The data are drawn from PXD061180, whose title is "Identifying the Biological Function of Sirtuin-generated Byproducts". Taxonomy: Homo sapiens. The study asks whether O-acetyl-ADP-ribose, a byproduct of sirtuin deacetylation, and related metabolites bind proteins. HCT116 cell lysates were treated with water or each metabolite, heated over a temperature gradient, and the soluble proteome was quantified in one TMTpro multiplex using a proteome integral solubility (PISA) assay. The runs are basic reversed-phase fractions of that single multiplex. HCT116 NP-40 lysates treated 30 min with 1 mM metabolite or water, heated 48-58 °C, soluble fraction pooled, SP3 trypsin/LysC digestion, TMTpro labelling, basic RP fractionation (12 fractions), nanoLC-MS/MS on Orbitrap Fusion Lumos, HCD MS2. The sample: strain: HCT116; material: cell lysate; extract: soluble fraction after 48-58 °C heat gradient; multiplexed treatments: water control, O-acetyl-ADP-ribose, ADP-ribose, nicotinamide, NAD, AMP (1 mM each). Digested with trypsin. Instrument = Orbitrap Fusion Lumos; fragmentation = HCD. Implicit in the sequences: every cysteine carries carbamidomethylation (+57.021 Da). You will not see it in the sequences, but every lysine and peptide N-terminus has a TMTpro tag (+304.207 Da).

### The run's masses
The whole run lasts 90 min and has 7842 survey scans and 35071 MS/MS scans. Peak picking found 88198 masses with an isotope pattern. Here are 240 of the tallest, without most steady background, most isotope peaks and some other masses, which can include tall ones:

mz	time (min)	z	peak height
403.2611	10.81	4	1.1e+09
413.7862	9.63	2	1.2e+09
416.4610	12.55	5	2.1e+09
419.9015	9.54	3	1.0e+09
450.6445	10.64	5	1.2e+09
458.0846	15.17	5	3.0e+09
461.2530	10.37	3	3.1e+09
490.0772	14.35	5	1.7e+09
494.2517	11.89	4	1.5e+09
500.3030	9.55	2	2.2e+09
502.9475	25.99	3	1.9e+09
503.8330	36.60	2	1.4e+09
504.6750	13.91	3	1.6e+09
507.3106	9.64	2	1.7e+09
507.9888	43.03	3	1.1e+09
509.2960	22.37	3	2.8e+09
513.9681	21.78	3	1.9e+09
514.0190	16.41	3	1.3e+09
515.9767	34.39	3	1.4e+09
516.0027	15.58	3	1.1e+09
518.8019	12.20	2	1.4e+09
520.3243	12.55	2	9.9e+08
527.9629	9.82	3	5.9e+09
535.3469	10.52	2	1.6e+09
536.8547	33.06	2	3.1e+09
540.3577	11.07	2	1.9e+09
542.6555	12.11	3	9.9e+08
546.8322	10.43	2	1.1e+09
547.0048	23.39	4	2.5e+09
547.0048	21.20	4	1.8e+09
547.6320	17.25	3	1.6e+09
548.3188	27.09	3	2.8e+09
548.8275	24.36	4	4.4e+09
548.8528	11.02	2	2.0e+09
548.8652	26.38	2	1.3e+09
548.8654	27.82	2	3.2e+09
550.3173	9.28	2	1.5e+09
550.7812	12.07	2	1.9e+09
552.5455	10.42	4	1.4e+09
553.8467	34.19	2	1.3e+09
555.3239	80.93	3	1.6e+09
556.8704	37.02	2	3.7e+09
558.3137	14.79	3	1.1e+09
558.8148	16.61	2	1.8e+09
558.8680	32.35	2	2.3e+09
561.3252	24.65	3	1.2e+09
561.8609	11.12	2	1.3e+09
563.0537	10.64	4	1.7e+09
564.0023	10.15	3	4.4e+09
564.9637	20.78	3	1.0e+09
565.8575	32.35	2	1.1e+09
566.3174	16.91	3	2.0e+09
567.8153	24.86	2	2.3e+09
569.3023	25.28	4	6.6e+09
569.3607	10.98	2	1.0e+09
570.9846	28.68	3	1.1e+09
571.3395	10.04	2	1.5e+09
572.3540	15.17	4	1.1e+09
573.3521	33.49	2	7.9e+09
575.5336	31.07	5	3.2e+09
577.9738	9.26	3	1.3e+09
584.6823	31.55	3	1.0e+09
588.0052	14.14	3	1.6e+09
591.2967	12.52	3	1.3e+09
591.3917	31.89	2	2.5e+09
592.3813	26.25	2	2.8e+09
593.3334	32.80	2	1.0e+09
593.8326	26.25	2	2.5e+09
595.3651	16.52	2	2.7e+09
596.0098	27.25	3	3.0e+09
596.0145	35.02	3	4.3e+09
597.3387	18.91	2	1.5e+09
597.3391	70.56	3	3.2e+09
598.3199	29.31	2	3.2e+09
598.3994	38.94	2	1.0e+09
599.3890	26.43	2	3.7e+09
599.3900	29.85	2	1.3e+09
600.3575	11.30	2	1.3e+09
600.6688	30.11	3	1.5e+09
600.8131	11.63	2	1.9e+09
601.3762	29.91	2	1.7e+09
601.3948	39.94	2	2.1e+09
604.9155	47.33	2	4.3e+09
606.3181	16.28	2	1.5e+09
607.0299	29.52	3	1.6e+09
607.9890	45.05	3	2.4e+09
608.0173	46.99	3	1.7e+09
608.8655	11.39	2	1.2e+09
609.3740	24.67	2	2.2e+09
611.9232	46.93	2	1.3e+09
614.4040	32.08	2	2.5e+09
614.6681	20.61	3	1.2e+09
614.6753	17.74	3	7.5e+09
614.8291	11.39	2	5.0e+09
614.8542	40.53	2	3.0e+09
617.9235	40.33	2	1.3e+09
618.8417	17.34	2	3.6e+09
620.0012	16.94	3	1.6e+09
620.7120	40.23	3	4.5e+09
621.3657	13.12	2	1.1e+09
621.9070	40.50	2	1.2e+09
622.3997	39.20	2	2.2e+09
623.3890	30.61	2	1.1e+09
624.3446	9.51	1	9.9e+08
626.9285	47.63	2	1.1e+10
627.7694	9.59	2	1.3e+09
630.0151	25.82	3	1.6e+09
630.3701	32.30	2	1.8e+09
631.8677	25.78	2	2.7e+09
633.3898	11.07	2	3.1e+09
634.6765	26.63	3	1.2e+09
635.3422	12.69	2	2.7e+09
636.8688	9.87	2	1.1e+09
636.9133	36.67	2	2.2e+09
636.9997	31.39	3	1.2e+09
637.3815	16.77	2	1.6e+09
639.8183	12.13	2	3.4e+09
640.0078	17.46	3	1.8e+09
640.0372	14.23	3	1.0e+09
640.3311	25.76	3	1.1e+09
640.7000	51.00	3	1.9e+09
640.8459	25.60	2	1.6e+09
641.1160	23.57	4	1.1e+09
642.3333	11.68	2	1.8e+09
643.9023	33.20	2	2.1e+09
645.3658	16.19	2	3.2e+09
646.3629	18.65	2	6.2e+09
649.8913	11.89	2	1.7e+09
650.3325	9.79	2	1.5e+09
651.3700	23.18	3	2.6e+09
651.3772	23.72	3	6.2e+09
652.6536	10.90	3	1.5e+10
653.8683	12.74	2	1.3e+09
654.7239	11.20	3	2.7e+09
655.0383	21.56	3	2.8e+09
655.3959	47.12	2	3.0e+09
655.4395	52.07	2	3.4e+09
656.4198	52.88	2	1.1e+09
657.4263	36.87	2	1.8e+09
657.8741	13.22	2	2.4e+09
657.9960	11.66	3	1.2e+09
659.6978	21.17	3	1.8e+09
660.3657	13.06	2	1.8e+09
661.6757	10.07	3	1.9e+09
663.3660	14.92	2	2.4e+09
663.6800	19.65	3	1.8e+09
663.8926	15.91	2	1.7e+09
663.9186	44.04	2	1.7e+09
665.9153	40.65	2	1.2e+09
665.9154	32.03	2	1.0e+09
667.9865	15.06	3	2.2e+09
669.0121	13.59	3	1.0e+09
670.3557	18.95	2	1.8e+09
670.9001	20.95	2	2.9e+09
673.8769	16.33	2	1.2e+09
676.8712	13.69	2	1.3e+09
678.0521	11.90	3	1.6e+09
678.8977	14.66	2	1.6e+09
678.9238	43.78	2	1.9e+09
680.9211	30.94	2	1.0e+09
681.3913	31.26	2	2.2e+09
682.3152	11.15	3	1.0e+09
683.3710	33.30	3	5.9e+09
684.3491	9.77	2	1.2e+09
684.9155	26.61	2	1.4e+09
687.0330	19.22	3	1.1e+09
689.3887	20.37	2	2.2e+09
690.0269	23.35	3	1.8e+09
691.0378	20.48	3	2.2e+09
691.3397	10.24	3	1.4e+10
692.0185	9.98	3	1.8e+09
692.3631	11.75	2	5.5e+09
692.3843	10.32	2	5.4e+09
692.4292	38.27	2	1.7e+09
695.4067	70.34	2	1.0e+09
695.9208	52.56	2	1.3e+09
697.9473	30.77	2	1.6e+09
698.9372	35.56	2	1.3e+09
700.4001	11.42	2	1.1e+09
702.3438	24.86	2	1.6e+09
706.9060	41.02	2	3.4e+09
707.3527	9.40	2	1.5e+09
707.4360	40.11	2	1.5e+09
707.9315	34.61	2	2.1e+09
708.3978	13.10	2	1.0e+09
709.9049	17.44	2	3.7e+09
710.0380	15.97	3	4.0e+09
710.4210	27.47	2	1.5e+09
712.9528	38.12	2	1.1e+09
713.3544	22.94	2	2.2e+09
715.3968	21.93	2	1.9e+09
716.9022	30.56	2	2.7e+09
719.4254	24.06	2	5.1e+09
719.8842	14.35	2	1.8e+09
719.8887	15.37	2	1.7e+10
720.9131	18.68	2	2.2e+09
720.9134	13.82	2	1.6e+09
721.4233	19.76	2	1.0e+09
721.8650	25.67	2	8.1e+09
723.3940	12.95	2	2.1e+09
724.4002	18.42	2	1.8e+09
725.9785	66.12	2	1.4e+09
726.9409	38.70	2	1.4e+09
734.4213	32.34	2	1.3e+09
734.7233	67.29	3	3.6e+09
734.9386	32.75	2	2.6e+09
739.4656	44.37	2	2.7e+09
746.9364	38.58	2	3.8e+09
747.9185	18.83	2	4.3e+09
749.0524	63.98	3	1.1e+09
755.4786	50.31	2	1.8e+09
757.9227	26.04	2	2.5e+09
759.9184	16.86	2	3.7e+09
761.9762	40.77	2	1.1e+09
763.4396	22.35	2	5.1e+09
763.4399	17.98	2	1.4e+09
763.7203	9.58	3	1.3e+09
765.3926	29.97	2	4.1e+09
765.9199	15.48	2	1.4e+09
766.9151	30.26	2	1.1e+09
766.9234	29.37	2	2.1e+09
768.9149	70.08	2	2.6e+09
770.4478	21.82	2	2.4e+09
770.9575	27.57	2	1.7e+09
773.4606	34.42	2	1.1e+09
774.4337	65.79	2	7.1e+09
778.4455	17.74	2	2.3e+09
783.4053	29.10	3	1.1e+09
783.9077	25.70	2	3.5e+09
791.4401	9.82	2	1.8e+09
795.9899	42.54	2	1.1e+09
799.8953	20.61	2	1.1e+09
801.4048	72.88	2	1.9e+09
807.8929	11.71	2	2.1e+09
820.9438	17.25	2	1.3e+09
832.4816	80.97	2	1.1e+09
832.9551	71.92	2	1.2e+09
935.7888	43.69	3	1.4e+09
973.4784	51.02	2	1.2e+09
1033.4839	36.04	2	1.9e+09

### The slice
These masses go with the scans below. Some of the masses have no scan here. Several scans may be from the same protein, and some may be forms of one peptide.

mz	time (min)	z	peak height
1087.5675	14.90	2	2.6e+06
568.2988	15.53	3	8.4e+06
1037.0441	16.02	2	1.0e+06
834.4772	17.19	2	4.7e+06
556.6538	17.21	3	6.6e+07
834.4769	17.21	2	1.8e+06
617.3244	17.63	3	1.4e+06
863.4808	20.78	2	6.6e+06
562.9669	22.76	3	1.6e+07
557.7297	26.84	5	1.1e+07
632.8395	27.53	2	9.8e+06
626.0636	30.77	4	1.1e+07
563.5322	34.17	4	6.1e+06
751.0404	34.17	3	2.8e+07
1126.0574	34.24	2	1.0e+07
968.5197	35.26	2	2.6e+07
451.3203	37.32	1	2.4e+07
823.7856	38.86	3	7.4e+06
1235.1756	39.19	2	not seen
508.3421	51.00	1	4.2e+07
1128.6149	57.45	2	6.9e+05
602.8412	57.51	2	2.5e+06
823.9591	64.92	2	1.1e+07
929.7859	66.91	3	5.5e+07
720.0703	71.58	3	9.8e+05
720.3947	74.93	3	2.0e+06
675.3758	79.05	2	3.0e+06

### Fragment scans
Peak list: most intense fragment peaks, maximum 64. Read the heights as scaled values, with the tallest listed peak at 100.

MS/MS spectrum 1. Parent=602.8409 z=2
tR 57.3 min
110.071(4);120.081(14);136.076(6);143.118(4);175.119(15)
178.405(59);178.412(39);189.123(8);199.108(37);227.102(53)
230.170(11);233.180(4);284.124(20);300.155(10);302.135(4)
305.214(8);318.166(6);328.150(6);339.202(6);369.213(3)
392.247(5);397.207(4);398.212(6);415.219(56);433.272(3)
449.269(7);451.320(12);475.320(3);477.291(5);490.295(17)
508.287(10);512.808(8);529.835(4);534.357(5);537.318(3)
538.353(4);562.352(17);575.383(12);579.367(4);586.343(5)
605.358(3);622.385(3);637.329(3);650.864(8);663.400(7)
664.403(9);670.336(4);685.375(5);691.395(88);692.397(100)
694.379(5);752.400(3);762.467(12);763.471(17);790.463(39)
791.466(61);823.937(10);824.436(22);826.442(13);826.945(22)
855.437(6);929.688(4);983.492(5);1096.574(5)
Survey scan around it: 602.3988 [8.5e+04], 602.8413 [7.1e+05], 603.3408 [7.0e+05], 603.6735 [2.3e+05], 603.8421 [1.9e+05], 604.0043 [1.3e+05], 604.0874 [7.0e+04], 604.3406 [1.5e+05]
Fragment assignments: y2 +GL 189.123, y3 +E 318.166, y4 +P 415.219, b1 +S 392.247, b2 +G 449.269, b3 +L 562.352, b4 +E 691.395, b5 +V 790.463, y3-H2O 300.155, y4-H2O 397.207, a3 534.357, a4 663.400, a5 762.467, internal PEG 284.124, intact tag 305.214
Interpretation: SGLEVPEGL - confident, 99%
From: SPRY domain-containing protein 4 (SPRYD4, Q8WW59)

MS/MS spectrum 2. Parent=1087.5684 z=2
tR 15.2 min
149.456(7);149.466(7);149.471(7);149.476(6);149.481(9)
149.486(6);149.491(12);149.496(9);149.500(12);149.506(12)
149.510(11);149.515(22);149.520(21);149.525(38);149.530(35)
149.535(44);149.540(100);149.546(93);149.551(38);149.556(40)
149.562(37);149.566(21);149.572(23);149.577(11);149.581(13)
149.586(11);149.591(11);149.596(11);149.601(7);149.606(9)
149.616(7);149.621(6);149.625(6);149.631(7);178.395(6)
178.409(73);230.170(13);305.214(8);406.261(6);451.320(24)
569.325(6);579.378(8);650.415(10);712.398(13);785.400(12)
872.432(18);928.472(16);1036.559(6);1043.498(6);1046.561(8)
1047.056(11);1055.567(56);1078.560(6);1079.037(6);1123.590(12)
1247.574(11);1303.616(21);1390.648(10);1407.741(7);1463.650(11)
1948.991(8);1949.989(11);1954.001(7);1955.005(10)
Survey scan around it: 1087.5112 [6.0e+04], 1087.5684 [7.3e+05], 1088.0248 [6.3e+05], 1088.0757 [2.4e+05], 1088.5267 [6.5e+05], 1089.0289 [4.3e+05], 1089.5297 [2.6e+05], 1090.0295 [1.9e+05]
Fragment assignments: y1 +K 451.320, y2 +Q 579.378, y3 +A 650.415, y6 +EQE 1036.559, y7 +S 1123.590, y10 +NGL 1407.741, precursor-CH4SO++ 1055.567, precursor-H2O++ 1078.560, intact tag 305.214
Interpretation: SM(ox)VENGLSEQEAQK - likely, 70%; or another sequence or form - unlikely, 30%
From: NAD-dependent malic enzyme, mitochondrial (ME2, P23368), if the peptide is right

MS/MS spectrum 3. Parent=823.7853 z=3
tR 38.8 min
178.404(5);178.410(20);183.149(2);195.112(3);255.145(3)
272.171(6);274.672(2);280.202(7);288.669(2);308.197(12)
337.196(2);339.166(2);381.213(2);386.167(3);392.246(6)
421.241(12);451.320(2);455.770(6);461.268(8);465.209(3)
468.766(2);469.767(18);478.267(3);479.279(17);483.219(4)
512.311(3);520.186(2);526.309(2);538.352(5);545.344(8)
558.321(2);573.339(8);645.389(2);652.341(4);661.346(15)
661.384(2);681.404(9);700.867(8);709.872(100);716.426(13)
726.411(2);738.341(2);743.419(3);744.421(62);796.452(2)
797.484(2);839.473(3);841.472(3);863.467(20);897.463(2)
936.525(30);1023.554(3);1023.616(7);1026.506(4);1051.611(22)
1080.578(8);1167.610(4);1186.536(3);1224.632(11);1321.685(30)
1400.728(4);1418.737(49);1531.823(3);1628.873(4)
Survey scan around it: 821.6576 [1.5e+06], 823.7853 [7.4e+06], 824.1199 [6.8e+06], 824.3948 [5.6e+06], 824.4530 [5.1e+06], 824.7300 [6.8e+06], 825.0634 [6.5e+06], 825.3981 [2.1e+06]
Fragment assignments: y2 +PR 272.171, y6 681.404, y8 +GT 839.473, y9 +P 936.525, y9++ 468.766, y10 +S 1023.554, y11 +G 1080.578, y12 +S 1167.610, y13 +G 1224.632, y14 +P 1321.685, y14++ 661.346, y15 +P 1418.737, y15++ 709.872, y16 +L 1531.823, y17 +P 1628.873, y18++ +P 863.467, b1 +S 392.246, b2 +S 479.279, b5 +PPA 744.421, b6 +P 841.472, b8 +PL 1051.611, y2-NH3 255.145, y14-H2O++ 652.341, y15-H2O 1400.728, y15-H2O++ 700.867, b2-H2O 461.268, b3-H2O 558.321, b5-H2O 726.411, a5 716.426, a8 1023.616, internal PP 195.112, internal PPL 308.197, internal PPGS 339.166, internal PGSGS 386.167, internal PPGSGS 483.219, internal PPAPPL 573.339
Interpretation: SSPPAPPLPPGSGSPGTPQALPR - confident, 99%
From: SH3 domain-binding protein 1 (SH3BP1, Q9Y3L3)

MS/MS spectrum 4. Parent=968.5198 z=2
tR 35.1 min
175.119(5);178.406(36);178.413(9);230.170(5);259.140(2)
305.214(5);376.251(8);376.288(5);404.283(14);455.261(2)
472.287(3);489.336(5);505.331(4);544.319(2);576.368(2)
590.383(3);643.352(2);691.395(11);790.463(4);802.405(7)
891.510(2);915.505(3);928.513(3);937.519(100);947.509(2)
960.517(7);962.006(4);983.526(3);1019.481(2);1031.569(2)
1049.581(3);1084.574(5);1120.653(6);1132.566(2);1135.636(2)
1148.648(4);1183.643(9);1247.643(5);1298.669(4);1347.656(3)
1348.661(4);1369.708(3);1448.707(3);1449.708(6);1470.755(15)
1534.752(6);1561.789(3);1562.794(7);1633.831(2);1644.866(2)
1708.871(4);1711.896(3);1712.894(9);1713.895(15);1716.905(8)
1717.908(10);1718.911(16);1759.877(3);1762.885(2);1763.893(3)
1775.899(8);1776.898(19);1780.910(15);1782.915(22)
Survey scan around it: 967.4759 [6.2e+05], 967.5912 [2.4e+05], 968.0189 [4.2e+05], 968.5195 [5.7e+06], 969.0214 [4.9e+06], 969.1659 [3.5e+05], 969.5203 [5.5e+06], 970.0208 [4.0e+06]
Fragment assignments: y1 +R 175.119, y5 544.319, y7 +EE 802.405, b1 +A 376.251, b2 +L 489.336, b3 +T 590.383, intact tag 305.214
Interpretation: ALTSQLTDEELAQGR - probable, 90%
From: NAD-dependent malic enzyme, mitochondrial (ME2, P23368)

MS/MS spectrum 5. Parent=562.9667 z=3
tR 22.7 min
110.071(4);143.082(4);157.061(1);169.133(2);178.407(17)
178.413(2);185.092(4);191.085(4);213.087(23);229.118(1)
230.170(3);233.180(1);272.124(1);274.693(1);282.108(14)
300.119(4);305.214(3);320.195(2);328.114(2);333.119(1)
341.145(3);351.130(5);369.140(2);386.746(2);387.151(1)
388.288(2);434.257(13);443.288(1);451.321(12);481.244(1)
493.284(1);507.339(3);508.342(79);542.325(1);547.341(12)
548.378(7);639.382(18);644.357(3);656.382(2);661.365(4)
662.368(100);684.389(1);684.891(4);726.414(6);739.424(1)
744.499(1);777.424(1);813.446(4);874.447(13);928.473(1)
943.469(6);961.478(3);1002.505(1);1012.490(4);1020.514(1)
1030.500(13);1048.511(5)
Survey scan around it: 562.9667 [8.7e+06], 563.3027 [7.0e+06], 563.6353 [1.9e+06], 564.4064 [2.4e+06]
Fragment assignments: y1 +K 451.321, y2 +G 508.342, y3 +M 639.382, y3++ 320.195, y4 +S 726.414, y5 +S 813.446, y6 +D 928.473, b1 +E 434.257, b2 +L 547.341, b3 +D 662.368, b5 +PD 874.447, b6 +S 961.478, b7 +S 1048.511, b3-H2O 644.357, b6-H2O 943.469, b7-H2O 1030.500, a7 1020.514, internal DP-CO 185.092, internal DP 213.087, internal LD 229.118, internal PDS-H2O 282.108, internal PDS 300.119, internal DPD 328.114, internal PDSS 387.151, intact tag 305.214
Interpretation: ELDPDSSMGK - confident, 99%
From: SH3 domain-binding protein 1 (SH3BP1, Q9Y3L3) (or a close relative)

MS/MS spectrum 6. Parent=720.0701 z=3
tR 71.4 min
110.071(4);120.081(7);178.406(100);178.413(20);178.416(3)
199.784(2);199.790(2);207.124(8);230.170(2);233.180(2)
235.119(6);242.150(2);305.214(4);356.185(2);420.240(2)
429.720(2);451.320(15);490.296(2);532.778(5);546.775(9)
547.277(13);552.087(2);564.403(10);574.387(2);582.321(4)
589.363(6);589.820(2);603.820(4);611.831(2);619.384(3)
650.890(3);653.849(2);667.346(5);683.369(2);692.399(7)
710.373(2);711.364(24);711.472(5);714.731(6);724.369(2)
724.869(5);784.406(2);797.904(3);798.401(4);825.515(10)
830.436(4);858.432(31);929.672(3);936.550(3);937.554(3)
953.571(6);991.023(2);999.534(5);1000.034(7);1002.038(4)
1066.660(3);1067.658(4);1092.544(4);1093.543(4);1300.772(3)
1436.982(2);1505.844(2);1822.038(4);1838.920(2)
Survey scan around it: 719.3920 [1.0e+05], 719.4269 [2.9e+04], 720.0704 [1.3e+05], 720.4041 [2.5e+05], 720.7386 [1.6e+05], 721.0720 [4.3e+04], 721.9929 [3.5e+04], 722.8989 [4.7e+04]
Fragment assignments: y1 +K 451.320, y2 +I 564.403, y3 +F 711.472, y4 +N 825.515, y5 +Q 953.571, y6 +L 1066.660, y8 +PH 1300.772, y8++ 650.890, b2 +NY 582.321, b3 +E 711.364, b4 +F 858.432, b6 +PH 1092.544, b6++ 546.775, b8++ +LQ 667.346, b9++ +N 724.369, b10++ +F 797.904, y5-NH3 936.550, a3 683.369, a4 830.436, Imm-H 110.071, Imm-F 120.081, intact tag 305.214, b10++ isotope 798.401, b6 isotope 1093.543
Interpretation: NYEFPHLQNFIK - confident, 99%
From: Bis(5'-adenosyl)-triphosphatase ENPP4 (ENPP4, Q9Y6X5)

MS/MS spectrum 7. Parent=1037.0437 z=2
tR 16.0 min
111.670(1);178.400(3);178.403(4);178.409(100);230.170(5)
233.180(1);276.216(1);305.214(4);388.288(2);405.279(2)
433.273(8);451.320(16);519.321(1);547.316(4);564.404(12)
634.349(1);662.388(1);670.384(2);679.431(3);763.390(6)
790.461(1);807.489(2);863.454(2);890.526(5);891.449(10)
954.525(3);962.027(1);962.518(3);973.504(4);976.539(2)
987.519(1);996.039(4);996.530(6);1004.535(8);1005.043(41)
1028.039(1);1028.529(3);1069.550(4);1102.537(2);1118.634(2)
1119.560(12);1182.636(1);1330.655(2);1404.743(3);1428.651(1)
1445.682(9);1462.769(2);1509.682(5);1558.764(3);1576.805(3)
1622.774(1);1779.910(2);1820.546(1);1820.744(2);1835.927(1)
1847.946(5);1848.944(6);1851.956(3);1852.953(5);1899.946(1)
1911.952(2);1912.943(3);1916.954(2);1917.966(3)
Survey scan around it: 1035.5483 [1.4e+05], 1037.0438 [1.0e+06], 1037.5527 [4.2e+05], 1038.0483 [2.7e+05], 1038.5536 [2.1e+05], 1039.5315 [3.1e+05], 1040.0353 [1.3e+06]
Fragment assignments: y1 +K 451.320, y2 +I 564.404, y3 +D 679.431, y4 +Q 807.489, y5 +M(ox) 954.525, y6 +D 1069.550, y7 +I 1182.636, b1 +Q 433.273, b2 +N 547.316, b3 +S 634.349, b4 +E 763.390, b5 +Q 891.449, b6 +I 1004.535, b7 +D 1119.560, b10 +M(ox)QD 1509.682, b11 +I 1622.774, y4-NH3 790.461, y5-CH4SO 890.526, y7-CH4SO 1118.634, y10-CH4SO 1462.769, y11-CH4SO 1576.805, b7-NH3 1102.537, b9-CH4SO 1330.655, b10-CH4SO 1445.682, b11-CH4SO 1558.764, a1 405.279, a2 519.321, a5 863.454, a6 976.539, precursor-CH4SO++ 1005.043, precursor-H2O++ 1028.039, precursor-NH3++ 1028.529, intact tag 305.214
Interpretation: QNSEQIDM(ox)QDIK - confident, 99%
From: AT-rich interactive domain-containing protein 2 (ARID2, Q68CP9)

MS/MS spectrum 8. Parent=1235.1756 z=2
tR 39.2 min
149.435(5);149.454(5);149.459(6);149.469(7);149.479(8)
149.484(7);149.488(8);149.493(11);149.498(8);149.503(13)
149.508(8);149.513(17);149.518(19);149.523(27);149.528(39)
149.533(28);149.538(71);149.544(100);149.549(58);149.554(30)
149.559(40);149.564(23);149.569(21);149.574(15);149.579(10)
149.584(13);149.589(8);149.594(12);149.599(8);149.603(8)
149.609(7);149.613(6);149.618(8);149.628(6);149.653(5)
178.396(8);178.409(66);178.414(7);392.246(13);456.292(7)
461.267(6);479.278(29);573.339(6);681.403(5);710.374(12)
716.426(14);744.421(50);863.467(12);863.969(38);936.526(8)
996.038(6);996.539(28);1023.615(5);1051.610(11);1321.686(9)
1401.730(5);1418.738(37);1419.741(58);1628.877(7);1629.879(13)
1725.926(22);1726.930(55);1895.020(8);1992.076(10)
Same neutral mass as scan 3, at another charge and at about the same time. Shared peaks include that scan's b5, b8, y6, y9, y14, y15, y17 and y18++.
Fragment assignments: y4 456.292, y6 +PQ 681.403, y9 +PGT 936.526, y14 1321.686, y15 +P 1418.738, y17 +PL 1628.877, y18 +P 1725.926, y18++ 863.467, y21++ +PPA 996.038, b1 +S 392.246, b2 +S 479.278, b5 +PPA 744.421, b8 +PPL 1051.610, b2-H2O 461.267, a5 716.426, a8 1023.615, y15 isotope 1419.741, y17 isotope 1629.879
Interpretation: SSPPAPPLPPGSGSPGTPQALPR - probable, 90%
From: SH3 domain-binding protein 1 (SH3BP1, Q9Y3L3)

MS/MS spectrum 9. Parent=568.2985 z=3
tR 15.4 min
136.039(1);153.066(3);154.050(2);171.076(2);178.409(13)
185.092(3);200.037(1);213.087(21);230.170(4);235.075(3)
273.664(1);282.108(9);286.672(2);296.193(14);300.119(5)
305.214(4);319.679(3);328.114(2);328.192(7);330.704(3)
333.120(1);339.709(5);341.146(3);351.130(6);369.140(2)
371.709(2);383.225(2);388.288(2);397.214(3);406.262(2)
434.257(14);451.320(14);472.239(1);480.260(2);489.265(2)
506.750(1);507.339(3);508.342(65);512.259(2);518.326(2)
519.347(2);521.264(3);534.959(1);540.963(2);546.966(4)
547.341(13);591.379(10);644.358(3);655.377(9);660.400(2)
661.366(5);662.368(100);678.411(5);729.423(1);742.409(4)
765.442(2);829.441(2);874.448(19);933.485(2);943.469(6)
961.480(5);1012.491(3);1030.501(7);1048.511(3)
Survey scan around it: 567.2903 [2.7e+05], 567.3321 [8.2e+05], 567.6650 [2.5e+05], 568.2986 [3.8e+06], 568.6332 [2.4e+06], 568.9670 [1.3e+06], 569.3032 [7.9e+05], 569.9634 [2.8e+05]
Compared with scan 5, the neutral mass is about 16.00 Da heavier. Recurring here: that scan's b1, b2, b3, b5, b6, b7, y1 and y2. Shifted by that mass, divided by the ion's charge: that scan's y3 to 655.377, y3++ to 328.192, y4 to 742.409, y5 to 829.441.
Fragment assignments: y1 +K 451.320, y2 +G 508.342, y3 +M(ox) 655.377, y3++ 328.192, y4 +S 742.409, y4++ 371.709, y5 +S 829.441, y7++ +PD 521.264, b1 +E 434.257, b2 +L 547.341, b3 +D 662.368, b5 +PD 874.448, b6 +S 961.480, b7 +S 1048.511, y3-CH4SO 591.379, y3-CH4SO++ 296.193, y3-NH3++ 319.679, y4-CH4SO 678.411, y4-CH4SO++ 339.709, y5-CH4SO 765.442, y7-CH4SO++ 489.265, y7-H2O++ 512.259, b3-H2O 644.358, b6-H2O 943.469, b7-H2O 1030.501, a1 406.262, a2 519.347, a6 933.485, precursor-CH4SO+++ 546.966, internal DP-CO 185.092, internal DP 213.087, internal SM(ox) 235.075, internal PDS-H2O 282.108, internal PDS 300.119, internal DPD 328.114, intact tag 305.214
Interpretation: ELDPDSSM(ox)GK - confident, 99%
From: SH3 domain-binding protein 1 (SH3BP1, Q9Y3L3) (or a close relative)

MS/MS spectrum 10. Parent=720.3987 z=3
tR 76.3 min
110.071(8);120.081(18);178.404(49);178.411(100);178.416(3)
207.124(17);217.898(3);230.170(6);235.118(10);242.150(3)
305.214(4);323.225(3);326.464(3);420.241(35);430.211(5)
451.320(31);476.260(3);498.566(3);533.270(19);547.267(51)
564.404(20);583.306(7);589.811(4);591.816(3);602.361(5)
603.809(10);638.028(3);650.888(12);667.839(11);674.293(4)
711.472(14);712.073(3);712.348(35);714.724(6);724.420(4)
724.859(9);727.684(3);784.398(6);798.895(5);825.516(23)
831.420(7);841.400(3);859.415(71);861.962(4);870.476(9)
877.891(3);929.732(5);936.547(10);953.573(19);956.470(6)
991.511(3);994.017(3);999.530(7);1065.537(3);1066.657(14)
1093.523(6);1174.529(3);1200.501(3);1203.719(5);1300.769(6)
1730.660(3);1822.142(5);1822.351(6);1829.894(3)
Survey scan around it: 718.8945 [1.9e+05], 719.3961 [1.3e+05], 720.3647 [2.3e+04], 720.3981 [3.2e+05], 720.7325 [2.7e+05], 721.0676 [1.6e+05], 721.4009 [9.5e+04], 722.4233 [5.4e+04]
Compared with scan 6, this peptide measures about 0.99 Da heavier. Shared peaks include that scan's y1, y2, y3, y4, y5, y6, y8 and y8++. Moved by the same mass, divided by the ion's charge: scan 6's b2 to 583.306, b3 to 712.348, b4 to 859.415, b6 to 1093.523, b6++ to 547.267.
Fragment assignments: y1 +K 451.320, y2 +I 564.404, y3 +F 711.472, y4 +N 825.516, y5 +Q 953.573, y6 +L 1066.657, y7 +H 1203.719, y7++ 602.361, y8 +P 1300.769, y8++ 650.888, y9++ +F 724.420, y11++ +YE 870.476, b1 +N(deam) 420.241, b2 +Y 583.306, b3 +E 712.348, b4 +F 859.415, b5 +P 956.470, b6 +H 1093.523, b6++ 547.267, b7++ +L 603.809, b8++ +Q 667.839, b9++ +N 724.859, y5-NH3 936.547, y11-NH3++ 861.962, b4-H2O 841.400, a4 831.420, a6 1065.537, precursor-NH3+++ 714.724, internal PH-CO 207.124, internal PH 235.118, internal LQ 242.150, internal PHLQ 476.260, Imm-H 110.071, Imm-F 120.081, intact tag 305.214
Interpretation: N(deam)YEFPHLQNFIK - confident, 99%
From: Bis(5'-adenosyl)-triphosphatase ENPP4 (ENPP4, Q9Y6X5)

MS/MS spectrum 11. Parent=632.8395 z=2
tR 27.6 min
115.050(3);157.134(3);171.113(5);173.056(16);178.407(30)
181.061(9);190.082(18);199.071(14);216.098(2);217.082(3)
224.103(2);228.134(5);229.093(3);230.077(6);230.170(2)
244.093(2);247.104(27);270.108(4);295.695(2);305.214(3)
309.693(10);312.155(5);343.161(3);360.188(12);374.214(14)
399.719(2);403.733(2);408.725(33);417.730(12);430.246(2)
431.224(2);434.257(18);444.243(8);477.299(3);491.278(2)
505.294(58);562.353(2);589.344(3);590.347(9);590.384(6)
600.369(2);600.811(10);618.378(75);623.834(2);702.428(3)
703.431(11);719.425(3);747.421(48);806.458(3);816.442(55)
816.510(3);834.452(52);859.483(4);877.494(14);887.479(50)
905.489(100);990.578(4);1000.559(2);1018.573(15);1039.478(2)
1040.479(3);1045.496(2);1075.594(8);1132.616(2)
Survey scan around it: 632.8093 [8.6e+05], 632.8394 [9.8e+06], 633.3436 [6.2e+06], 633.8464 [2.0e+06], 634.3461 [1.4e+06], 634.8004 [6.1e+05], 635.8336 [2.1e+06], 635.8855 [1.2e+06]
Fragment assignments: y2 +GN 190.082, y3 +G 247.104, y4 +I 360.188, y5 +A 431.224, b1 +E 434.257, b2 +A 505.294, b3 +I 618.378, b4 +E 747.421, b5 +S 834.452, b6 +A 905.489, b7 +I 1018.573, b8 +G 1075.594, b9 +G 1132.616, y1-H2O 115.050, y2-NH3 173.056, y3-H2O 229.093, y3-NH3 230.077, y4-NH3 343.161, b3-H2O 600.369, b5-H2O 816.442, b6-H2O 887.479, b7-H2O 1000.559, a2 477.299, a3 590.384, a4 719.425, a5 806.458, a6 877.494, a7 990.578, precursor-H2O++ 623.834, internal IG 171.113, internal ES-H2O 199.071, internal ES 217.082, internal IGG 228.134, intact tag 305.214
Interpretation: EAIESAIGGN - confident, 99%
From: Dynein light chain Tctex-type 1 (DYNLT1, P63172)

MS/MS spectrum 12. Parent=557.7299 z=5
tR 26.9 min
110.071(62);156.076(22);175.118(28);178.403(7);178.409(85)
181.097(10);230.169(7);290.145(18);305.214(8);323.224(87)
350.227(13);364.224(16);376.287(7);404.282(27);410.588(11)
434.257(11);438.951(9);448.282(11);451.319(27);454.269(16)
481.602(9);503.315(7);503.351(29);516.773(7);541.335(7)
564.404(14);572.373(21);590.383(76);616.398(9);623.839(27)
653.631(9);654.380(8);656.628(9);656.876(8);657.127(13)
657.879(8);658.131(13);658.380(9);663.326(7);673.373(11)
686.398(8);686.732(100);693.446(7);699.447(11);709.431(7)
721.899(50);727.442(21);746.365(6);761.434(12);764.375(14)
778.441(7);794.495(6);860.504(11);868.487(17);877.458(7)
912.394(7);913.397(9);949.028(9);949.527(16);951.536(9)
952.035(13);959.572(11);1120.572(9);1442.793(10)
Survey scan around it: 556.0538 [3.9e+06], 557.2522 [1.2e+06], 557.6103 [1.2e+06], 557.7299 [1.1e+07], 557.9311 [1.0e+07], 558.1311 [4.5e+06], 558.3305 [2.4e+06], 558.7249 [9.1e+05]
Fragment assignments: -
Interpretation: no confident match

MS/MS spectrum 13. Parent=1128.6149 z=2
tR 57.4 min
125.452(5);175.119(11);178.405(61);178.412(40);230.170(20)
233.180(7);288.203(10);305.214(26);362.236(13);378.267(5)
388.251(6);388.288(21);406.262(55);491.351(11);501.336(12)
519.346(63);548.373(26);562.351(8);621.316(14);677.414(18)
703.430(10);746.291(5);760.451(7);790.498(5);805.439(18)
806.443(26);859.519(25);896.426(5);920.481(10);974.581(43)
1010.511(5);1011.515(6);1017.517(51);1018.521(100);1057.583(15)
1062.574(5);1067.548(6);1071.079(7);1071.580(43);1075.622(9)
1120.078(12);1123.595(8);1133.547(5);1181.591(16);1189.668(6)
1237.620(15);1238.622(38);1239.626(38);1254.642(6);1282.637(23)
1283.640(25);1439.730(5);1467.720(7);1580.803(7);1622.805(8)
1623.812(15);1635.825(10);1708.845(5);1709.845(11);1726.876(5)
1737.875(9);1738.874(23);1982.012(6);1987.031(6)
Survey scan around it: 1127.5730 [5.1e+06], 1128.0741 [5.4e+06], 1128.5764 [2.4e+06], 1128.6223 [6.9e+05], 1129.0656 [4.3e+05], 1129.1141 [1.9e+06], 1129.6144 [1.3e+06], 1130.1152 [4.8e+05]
Fragment assignments: y2 +KP 548.373, y3 +E 677.414, y4 +I 790.498, y6 +PS 974.581, y7 +T 1075.622, y8 +N 1189.668, y13 1737.875, b1 +T 406.262, b2 +L 519.346, b4 +PS 703.430, b5 +G 760.451, b6 +C 920.481, b7 +F 1067.548, b8 +N 1181.591, b9 +T 1282.637, b13 1708.845, b14++ +K 1071.079, y5-H2O 859.519, y12-H2O 1622.805, y12-NH3 1623.812, b2-H2O 501.336, b14-NH3++ 1062.574, a1 378.267, a2 491.351, a9 1254.642, intact tag 305.214, b9 isotope 1283.640, b13 isotope 1709.845
Interpretation: TLPSGCFNTPSIEKP - confident, 99%
From: Laminin subunit gamma-1 (LAMC1, P11047)

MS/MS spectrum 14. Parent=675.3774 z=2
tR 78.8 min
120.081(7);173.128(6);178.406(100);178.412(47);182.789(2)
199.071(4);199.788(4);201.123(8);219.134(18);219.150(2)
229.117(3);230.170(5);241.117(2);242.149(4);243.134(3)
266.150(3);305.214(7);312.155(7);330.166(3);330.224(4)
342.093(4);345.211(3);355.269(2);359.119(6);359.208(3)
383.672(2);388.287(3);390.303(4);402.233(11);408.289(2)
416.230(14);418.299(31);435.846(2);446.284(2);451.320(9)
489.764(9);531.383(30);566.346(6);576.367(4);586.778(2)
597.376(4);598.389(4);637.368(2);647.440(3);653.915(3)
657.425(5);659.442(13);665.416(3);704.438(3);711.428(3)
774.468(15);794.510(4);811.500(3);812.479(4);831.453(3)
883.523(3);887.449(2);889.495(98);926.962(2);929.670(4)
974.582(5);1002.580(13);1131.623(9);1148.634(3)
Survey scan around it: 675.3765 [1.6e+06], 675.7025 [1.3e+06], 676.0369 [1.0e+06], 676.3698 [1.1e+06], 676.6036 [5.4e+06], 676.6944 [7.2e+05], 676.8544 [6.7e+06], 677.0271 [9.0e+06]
Fragment assignments: y2 +SL 219.134, b1 +I 418.299, b2 +L 531.383, b3 +Q 659.442, b4 +D 774.468, b5 +D 889.495, b6 +I 1002.580, b7 +E 1131.623, y2-H2O 201.123, y3-H2O 330.166, a1 390.303, a6 974.582, internal DI 229.117, internal LQ 242.149, internal IE 243.134, internal QDD 359.119, intact tag 305.214
Interpretation: ILQDDIESL - confident, 99%
From: NAD-dependent malic enzyme, mitochondrial (ME2, P23368)

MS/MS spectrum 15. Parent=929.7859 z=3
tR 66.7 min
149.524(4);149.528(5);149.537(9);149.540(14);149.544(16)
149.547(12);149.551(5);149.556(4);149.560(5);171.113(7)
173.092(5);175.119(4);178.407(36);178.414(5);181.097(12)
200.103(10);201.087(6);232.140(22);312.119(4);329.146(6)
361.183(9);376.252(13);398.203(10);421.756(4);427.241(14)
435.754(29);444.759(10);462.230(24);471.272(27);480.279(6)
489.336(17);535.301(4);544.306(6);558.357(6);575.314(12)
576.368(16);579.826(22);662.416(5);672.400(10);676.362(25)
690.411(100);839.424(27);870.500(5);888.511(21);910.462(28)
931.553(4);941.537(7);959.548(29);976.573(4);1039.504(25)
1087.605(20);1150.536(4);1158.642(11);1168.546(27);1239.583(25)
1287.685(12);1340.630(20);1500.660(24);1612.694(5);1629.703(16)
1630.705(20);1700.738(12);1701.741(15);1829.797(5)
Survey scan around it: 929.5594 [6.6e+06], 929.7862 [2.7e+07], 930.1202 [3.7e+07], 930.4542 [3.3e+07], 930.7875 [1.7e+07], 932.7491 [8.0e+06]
Fragment assignments: y1 +R 175.119, y2 +G 232.140, y3 +E 361.183, y3++ 181.097, y4 +T 462.230, y5 +L 575.314, y6 +T 676.362, y7 +Y 839.424, y8 +A 910.462, y9 +E 1039.504, y10 +E 1168.546, y11 +A 1239.583, y12 +T 1340.630, y13 +C 1500.660, y14 +E 1629.703, y15 +A 1700.738, b1 +A 376.252, b2 +L 489.336, b3 +S 576.368, b4 +N 690.411, b6 +PT 888.511, b7 +A 959.548, b8 +Q 1087.605, b9 +A 1158.642, b10 +E 1287.685, y10-H2O 1150.536, b3-H2O 558.357, b4-H2O 672.400, b6-H2O 870.500, b7-H2O 941.537, a4 662.416, a7 931.553, internal TA 173.092, internal AQ 200.103, internal AE 201.087, internal QAE 329.146, internal PTAQ 398.203, y14 isotope 1630.705, y15 isotope 1701.741
Interpretation: ALSNPTAQAECTAEEAYTLTEGR - confident, 99%
From: NAD-dependent malic enzyme, mitochondrial (ME2, P23368)

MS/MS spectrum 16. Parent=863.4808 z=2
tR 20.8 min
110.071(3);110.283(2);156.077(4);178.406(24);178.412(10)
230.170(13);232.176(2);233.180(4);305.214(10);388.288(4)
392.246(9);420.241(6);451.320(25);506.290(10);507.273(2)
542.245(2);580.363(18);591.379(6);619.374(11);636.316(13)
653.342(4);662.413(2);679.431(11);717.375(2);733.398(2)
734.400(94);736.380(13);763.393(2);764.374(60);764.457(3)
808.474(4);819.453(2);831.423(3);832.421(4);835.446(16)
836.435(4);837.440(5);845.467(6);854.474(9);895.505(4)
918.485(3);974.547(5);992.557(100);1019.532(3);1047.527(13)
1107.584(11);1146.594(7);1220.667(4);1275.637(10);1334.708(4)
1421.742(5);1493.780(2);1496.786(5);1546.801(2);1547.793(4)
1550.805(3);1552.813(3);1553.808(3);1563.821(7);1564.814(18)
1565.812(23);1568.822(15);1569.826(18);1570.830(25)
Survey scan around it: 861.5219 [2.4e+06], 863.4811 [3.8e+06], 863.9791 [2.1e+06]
Fragment assignments: y1 +K 451.320, y2 +E 580.363, y3 +V 679.431, y4 +E 808.474, y5 +S 895.505, y6 +P 992.557, y7 +D 1107.584, y8 +L 1220.667, y9 +N 1334.708, b1 +S 392.246, b2 +N 506.290, b3 +L 619.374, b4 +D 734.400, b6 +PS 918.485, b7 +E 1047.527, b8 +V 1146.594, b9 +E 1275.637, y6-H2O 974.547, b4-NH3 717.375, a3 591.379, a7 1019.532, precursor-H2O++ 854.474, internal PSEVE 542.245, intact tag 305.214
Interpretation: SNLDPSEVEK - confident, 99%
From: Valine--tRNA ligase (VARS1, P26640)

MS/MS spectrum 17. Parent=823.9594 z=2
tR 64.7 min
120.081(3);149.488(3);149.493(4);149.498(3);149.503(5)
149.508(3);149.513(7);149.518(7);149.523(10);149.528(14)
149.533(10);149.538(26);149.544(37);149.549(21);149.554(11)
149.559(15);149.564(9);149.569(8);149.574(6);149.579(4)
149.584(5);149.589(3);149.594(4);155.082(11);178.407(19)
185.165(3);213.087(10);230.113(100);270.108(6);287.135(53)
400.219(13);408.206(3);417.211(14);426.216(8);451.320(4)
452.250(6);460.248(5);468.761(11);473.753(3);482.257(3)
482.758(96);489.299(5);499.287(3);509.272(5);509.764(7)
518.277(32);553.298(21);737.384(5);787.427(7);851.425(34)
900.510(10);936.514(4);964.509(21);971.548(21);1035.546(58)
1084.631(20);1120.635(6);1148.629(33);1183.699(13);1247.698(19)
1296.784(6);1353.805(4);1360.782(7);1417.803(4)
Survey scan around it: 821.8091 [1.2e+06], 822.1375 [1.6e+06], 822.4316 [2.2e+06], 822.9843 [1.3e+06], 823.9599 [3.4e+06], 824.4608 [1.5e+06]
Fragment assignments: y2 +PN 230.113, y3 +G 287.135, y4 +L 400.219, y5 +V 499.287, b1 +M(ox) 452.250, b2 +T 553.298, b4 +PS 737.384, b5 +N 851.425, b6 +I 964.509, b7 +A 1035.546, b8 +I 1148.629, b9 +V 1247.698, b10 +L 1360.782, b11 +G 1417.803, y2-NH3 213.087, y3-NH3 270.108, y5-NH3 482.257, b2-CH4SO 489.299, b5-CH4SO 787.427, b6-CH4SO 900.510, b7-CH4SO 971.548, b8-CH4SO 1084.631, b9-CH4SO 1183.699, b10-CH4SO 1296.784, b11-CH4SO 1353.805, a6 936.514, a8 1120.635, internal GP 155.082
Interpretation: M(ox)TPSNIAIVLGPN - confident, 99%
From: SH3 domain-binding protein 1 (SH3BP1, Q9Y3L3) (or a close relative)

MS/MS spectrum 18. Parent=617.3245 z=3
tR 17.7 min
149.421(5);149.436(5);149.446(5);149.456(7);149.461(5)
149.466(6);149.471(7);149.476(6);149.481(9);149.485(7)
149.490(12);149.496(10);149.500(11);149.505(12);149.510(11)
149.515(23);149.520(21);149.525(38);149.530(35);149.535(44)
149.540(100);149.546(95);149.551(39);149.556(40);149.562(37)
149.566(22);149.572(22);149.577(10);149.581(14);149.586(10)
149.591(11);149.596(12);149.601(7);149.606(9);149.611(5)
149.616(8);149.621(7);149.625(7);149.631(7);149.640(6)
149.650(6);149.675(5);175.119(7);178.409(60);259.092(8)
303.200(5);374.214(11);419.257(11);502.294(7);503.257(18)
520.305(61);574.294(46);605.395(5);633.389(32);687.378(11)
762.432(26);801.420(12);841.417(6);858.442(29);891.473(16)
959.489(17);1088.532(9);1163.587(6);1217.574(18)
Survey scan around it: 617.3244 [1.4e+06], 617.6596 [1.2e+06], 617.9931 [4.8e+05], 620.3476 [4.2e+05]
Fragment assignments: y1 +R 175.119, y3 +QA 374.214, y4 +E 503.257, y5 +A 574.294, y6 +L 687.378, y7 +N 801.420, y8 +G 858.442, y9 +T 959.489, y10 +E 1088.532, y11 +E 1217.574, b1 +N 419.257, b2 +T 520.305, b3 +I 633.389, b4 +E 762.432, b5 +E 891.473, b8 +TGN 1163.587, y8-NH3 841.417, b2-H2O 502.294, a3 605.395
Interpretation: NTIEETGNLAEQAR - confident, 99%
From: Laminin subunit gamma-1 (LAMC1, P11047)

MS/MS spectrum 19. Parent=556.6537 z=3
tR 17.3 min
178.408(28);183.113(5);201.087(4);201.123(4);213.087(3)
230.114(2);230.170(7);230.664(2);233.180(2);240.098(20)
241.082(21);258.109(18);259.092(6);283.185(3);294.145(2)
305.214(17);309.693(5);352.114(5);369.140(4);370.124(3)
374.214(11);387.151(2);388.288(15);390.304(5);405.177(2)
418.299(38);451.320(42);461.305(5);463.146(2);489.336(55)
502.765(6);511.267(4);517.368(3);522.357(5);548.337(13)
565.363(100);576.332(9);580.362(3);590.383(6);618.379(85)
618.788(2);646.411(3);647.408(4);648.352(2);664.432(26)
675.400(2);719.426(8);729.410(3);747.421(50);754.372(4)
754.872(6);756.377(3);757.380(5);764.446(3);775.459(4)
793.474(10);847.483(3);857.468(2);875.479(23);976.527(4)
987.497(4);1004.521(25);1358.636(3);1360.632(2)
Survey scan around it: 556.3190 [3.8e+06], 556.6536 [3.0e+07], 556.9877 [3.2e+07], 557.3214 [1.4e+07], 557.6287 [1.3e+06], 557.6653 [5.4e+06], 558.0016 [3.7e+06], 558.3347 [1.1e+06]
Fragment assignments: y1 +K 451.320, y2 +N 565.363, y2++ 283.185, y3 +V 664.432, y4 +E 793.474, b1 +L 418.299, b2 +A 489.336, b3 +E 618.379, b4 +E 747.421, b5 +Q 875.479, b6 +E 1004.521, y2-NH3 548.337, y3-NH3 647.408, y4-H2O 775.459, b4-H2O 729.410, b5-H2O 857.468, b6-NH3 987.497, a1 390.304, a3 590.383, a4 719.426, a5 847.483, a6 976.527, internal AE 201.087, internal EQ-CO 230.114, internal EQ-H2O 240.098, internal EE-H2O 241.082, internal EQ 258.109, internal EE 259.092, internal EEQ-H2O 369.140, internal EEQ 387.151, intact tag 305.214
Interpretation: LAEEQEVNK - confident, 99%
From: SH3 domain-binding protein 1 (SH3BP1, Q9Y3L3) (or a close relative)

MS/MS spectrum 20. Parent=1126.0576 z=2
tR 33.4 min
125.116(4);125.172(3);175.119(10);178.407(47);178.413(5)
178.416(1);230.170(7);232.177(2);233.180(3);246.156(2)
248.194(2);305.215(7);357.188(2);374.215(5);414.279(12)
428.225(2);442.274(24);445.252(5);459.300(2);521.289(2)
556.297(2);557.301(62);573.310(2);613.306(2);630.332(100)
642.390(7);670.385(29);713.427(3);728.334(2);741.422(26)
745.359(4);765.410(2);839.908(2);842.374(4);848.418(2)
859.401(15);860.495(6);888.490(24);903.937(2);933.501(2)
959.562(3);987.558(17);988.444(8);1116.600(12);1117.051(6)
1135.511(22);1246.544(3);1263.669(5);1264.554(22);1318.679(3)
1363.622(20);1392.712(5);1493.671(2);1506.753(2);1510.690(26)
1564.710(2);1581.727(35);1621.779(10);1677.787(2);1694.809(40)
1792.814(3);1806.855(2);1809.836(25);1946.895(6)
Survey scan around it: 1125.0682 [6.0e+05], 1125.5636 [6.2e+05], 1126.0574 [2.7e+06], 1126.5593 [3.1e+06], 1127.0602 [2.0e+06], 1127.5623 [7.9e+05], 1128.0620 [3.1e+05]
Fragment assignments: y1 +R 175.119, y2 +A 246.156, y4 +GA 374.215, y5 +A 445.252, y6 +Q 573.310, y7 +G 630.332, y8 +D 745.359, y9 +N 859.401, y10 +E 988.444, y11 +F 1135.511, y12 +E 1264.554, y13 +V 1363.622, y14 +F 1510.690, y15 +A 1581.727, y16 +I 1694.809, y17 +D 1809.836, b1 +H 442.274, b2 +D 557.301, b3 +I 670.385, b4 +A 741.422, b5 +F 888.490, b6 +V 987.558, b7 +E 1116.600, b8 +F 1263.669, b9 +E 1392.712, b10 +N 1506.753, b11 +D 1621.779, b12++ +G 839.908, b13 +Q 1806.855, b13++ 903.937, y4-NH3 357.188, y5-NH3 428.225, y7-NH3 613.306, y8-NH3 728.334, y9-NH3 842.374, y12-H2O 1246.544, y14-NH3 1493.671, y15-NH3 1564.710, y16-NH3 1677.787, y17-NH3 1792.814, a1 414.279, a3 642.390, a4 713.427, a5 860.495, a6 959.562, precursor-H2O++ 1117.051, intact tag 305.215
Interpretation: HDIAFVEFENDGQAGAAR - confident, 99%
From: U2 small nuclear ribonucleoprotein B'' (SNRPB2, P08579)

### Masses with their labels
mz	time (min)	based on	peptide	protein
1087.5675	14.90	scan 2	SM(ox)VENGLSEQEAQK (uncertain)	ME2, if the peptide is right
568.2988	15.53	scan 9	ELDPDSSM(ox)GK	SH3BP1 (or a close relative)
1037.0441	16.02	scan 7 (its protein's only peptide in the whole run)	QNSEQIDM(ox)QDIK	ARID2 (rests on one peptide)
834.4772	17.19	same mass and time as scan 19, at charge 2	LAEEQEVNK	SH3BP1 (or a close relative)
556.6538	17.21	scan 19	LAEEQEVNK	SH3BP1 (or a close relative)
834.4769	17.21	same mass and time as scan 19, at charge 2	LAEEQEVNK	SH3BP1 (or a close relative)
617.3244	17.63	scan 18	NTIEETGNLAEQAR	LAMC1
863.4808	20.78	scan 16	SNLDPSEVEK	VARS1
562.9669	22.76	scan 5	ELDPDSSMGK	SH3BP1 (or a close relative)
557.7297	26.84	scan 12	unassigned	-
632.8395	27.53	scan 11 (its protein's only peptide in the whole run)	EAIESAIGGN	DYNLT1 (rests on one peptide)
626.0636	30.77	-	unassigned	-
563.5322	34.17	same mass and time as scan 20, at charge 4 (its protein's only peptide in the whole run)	HDIAFVEFENDGQAGAAR	SNRPB2 (rests on one peptide)
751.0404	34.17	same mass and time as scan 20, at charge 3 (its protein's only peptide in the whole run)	HDIAFVEFENDGQAGAAR	SNRPB2 (rests on one peptide)
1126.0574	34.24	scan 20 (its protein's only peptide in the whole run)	HDIAFVEFENDGQAGAAR	SNRPB2 (rests on one peptide)
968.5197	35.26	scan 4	ALTSQLTDEELAQGR	ME2
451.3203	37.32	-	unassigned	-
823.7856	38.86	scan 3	SSPPAPPLPPGSGSPGTPQALPR	SH3BP1
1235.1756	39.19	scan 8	SSPPAPPLPPGSGSPGTPQALPR	SH3BP1
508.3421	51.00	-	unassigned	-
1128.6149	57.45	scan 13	TLPSGCFNTPSIEKP	LAMC1
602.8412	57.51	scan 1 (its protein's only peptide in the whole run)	SGLEVPEGL	SPRYD4 (rests on one peptide)
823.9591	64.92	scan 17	M(ox)TPSNIAIVLGPN	SH3BP1 (or a close relative)
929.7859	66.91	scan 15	ALSNPTAQAECTAEEAYTLTEGR	ME2
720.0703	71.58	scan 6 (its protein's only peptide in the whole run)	NYEFPHLQNFIK	ENPP4 (rests on one peptide)
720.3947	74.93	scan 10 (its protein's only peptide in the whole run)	N(deam)YEFPHLQNFIK	ENPP4 (rests on one peptide)
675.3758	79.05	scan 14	ILQDDIESL	ME2

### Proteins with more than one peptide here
- Scans 3, 5, 8, 9, 17 and 19: 4 peptides of SH3 domain-binding protein 1 (SH3BP1, Q9Y3L3). These scans cover residues 87-96, 409-430 and 585-607 of its 701 residues. 3 of the peptides could also come from a close relative.
- Scans 4, 14 and 15: 3 peptides of NAD-dependent malic enzyme, mitochondrial (ME2, P23368). These scans cover residues 99-107, 418-440 and 497-511 of its 584 residues. Scan 2 may belong here too.
- Scans 13 and 18: 2 peptides of Laminin subunit gamma-1 (LAMC1, P11047). These scans cover residues 1122-1135 and 1595-1609 of its 1609 residues.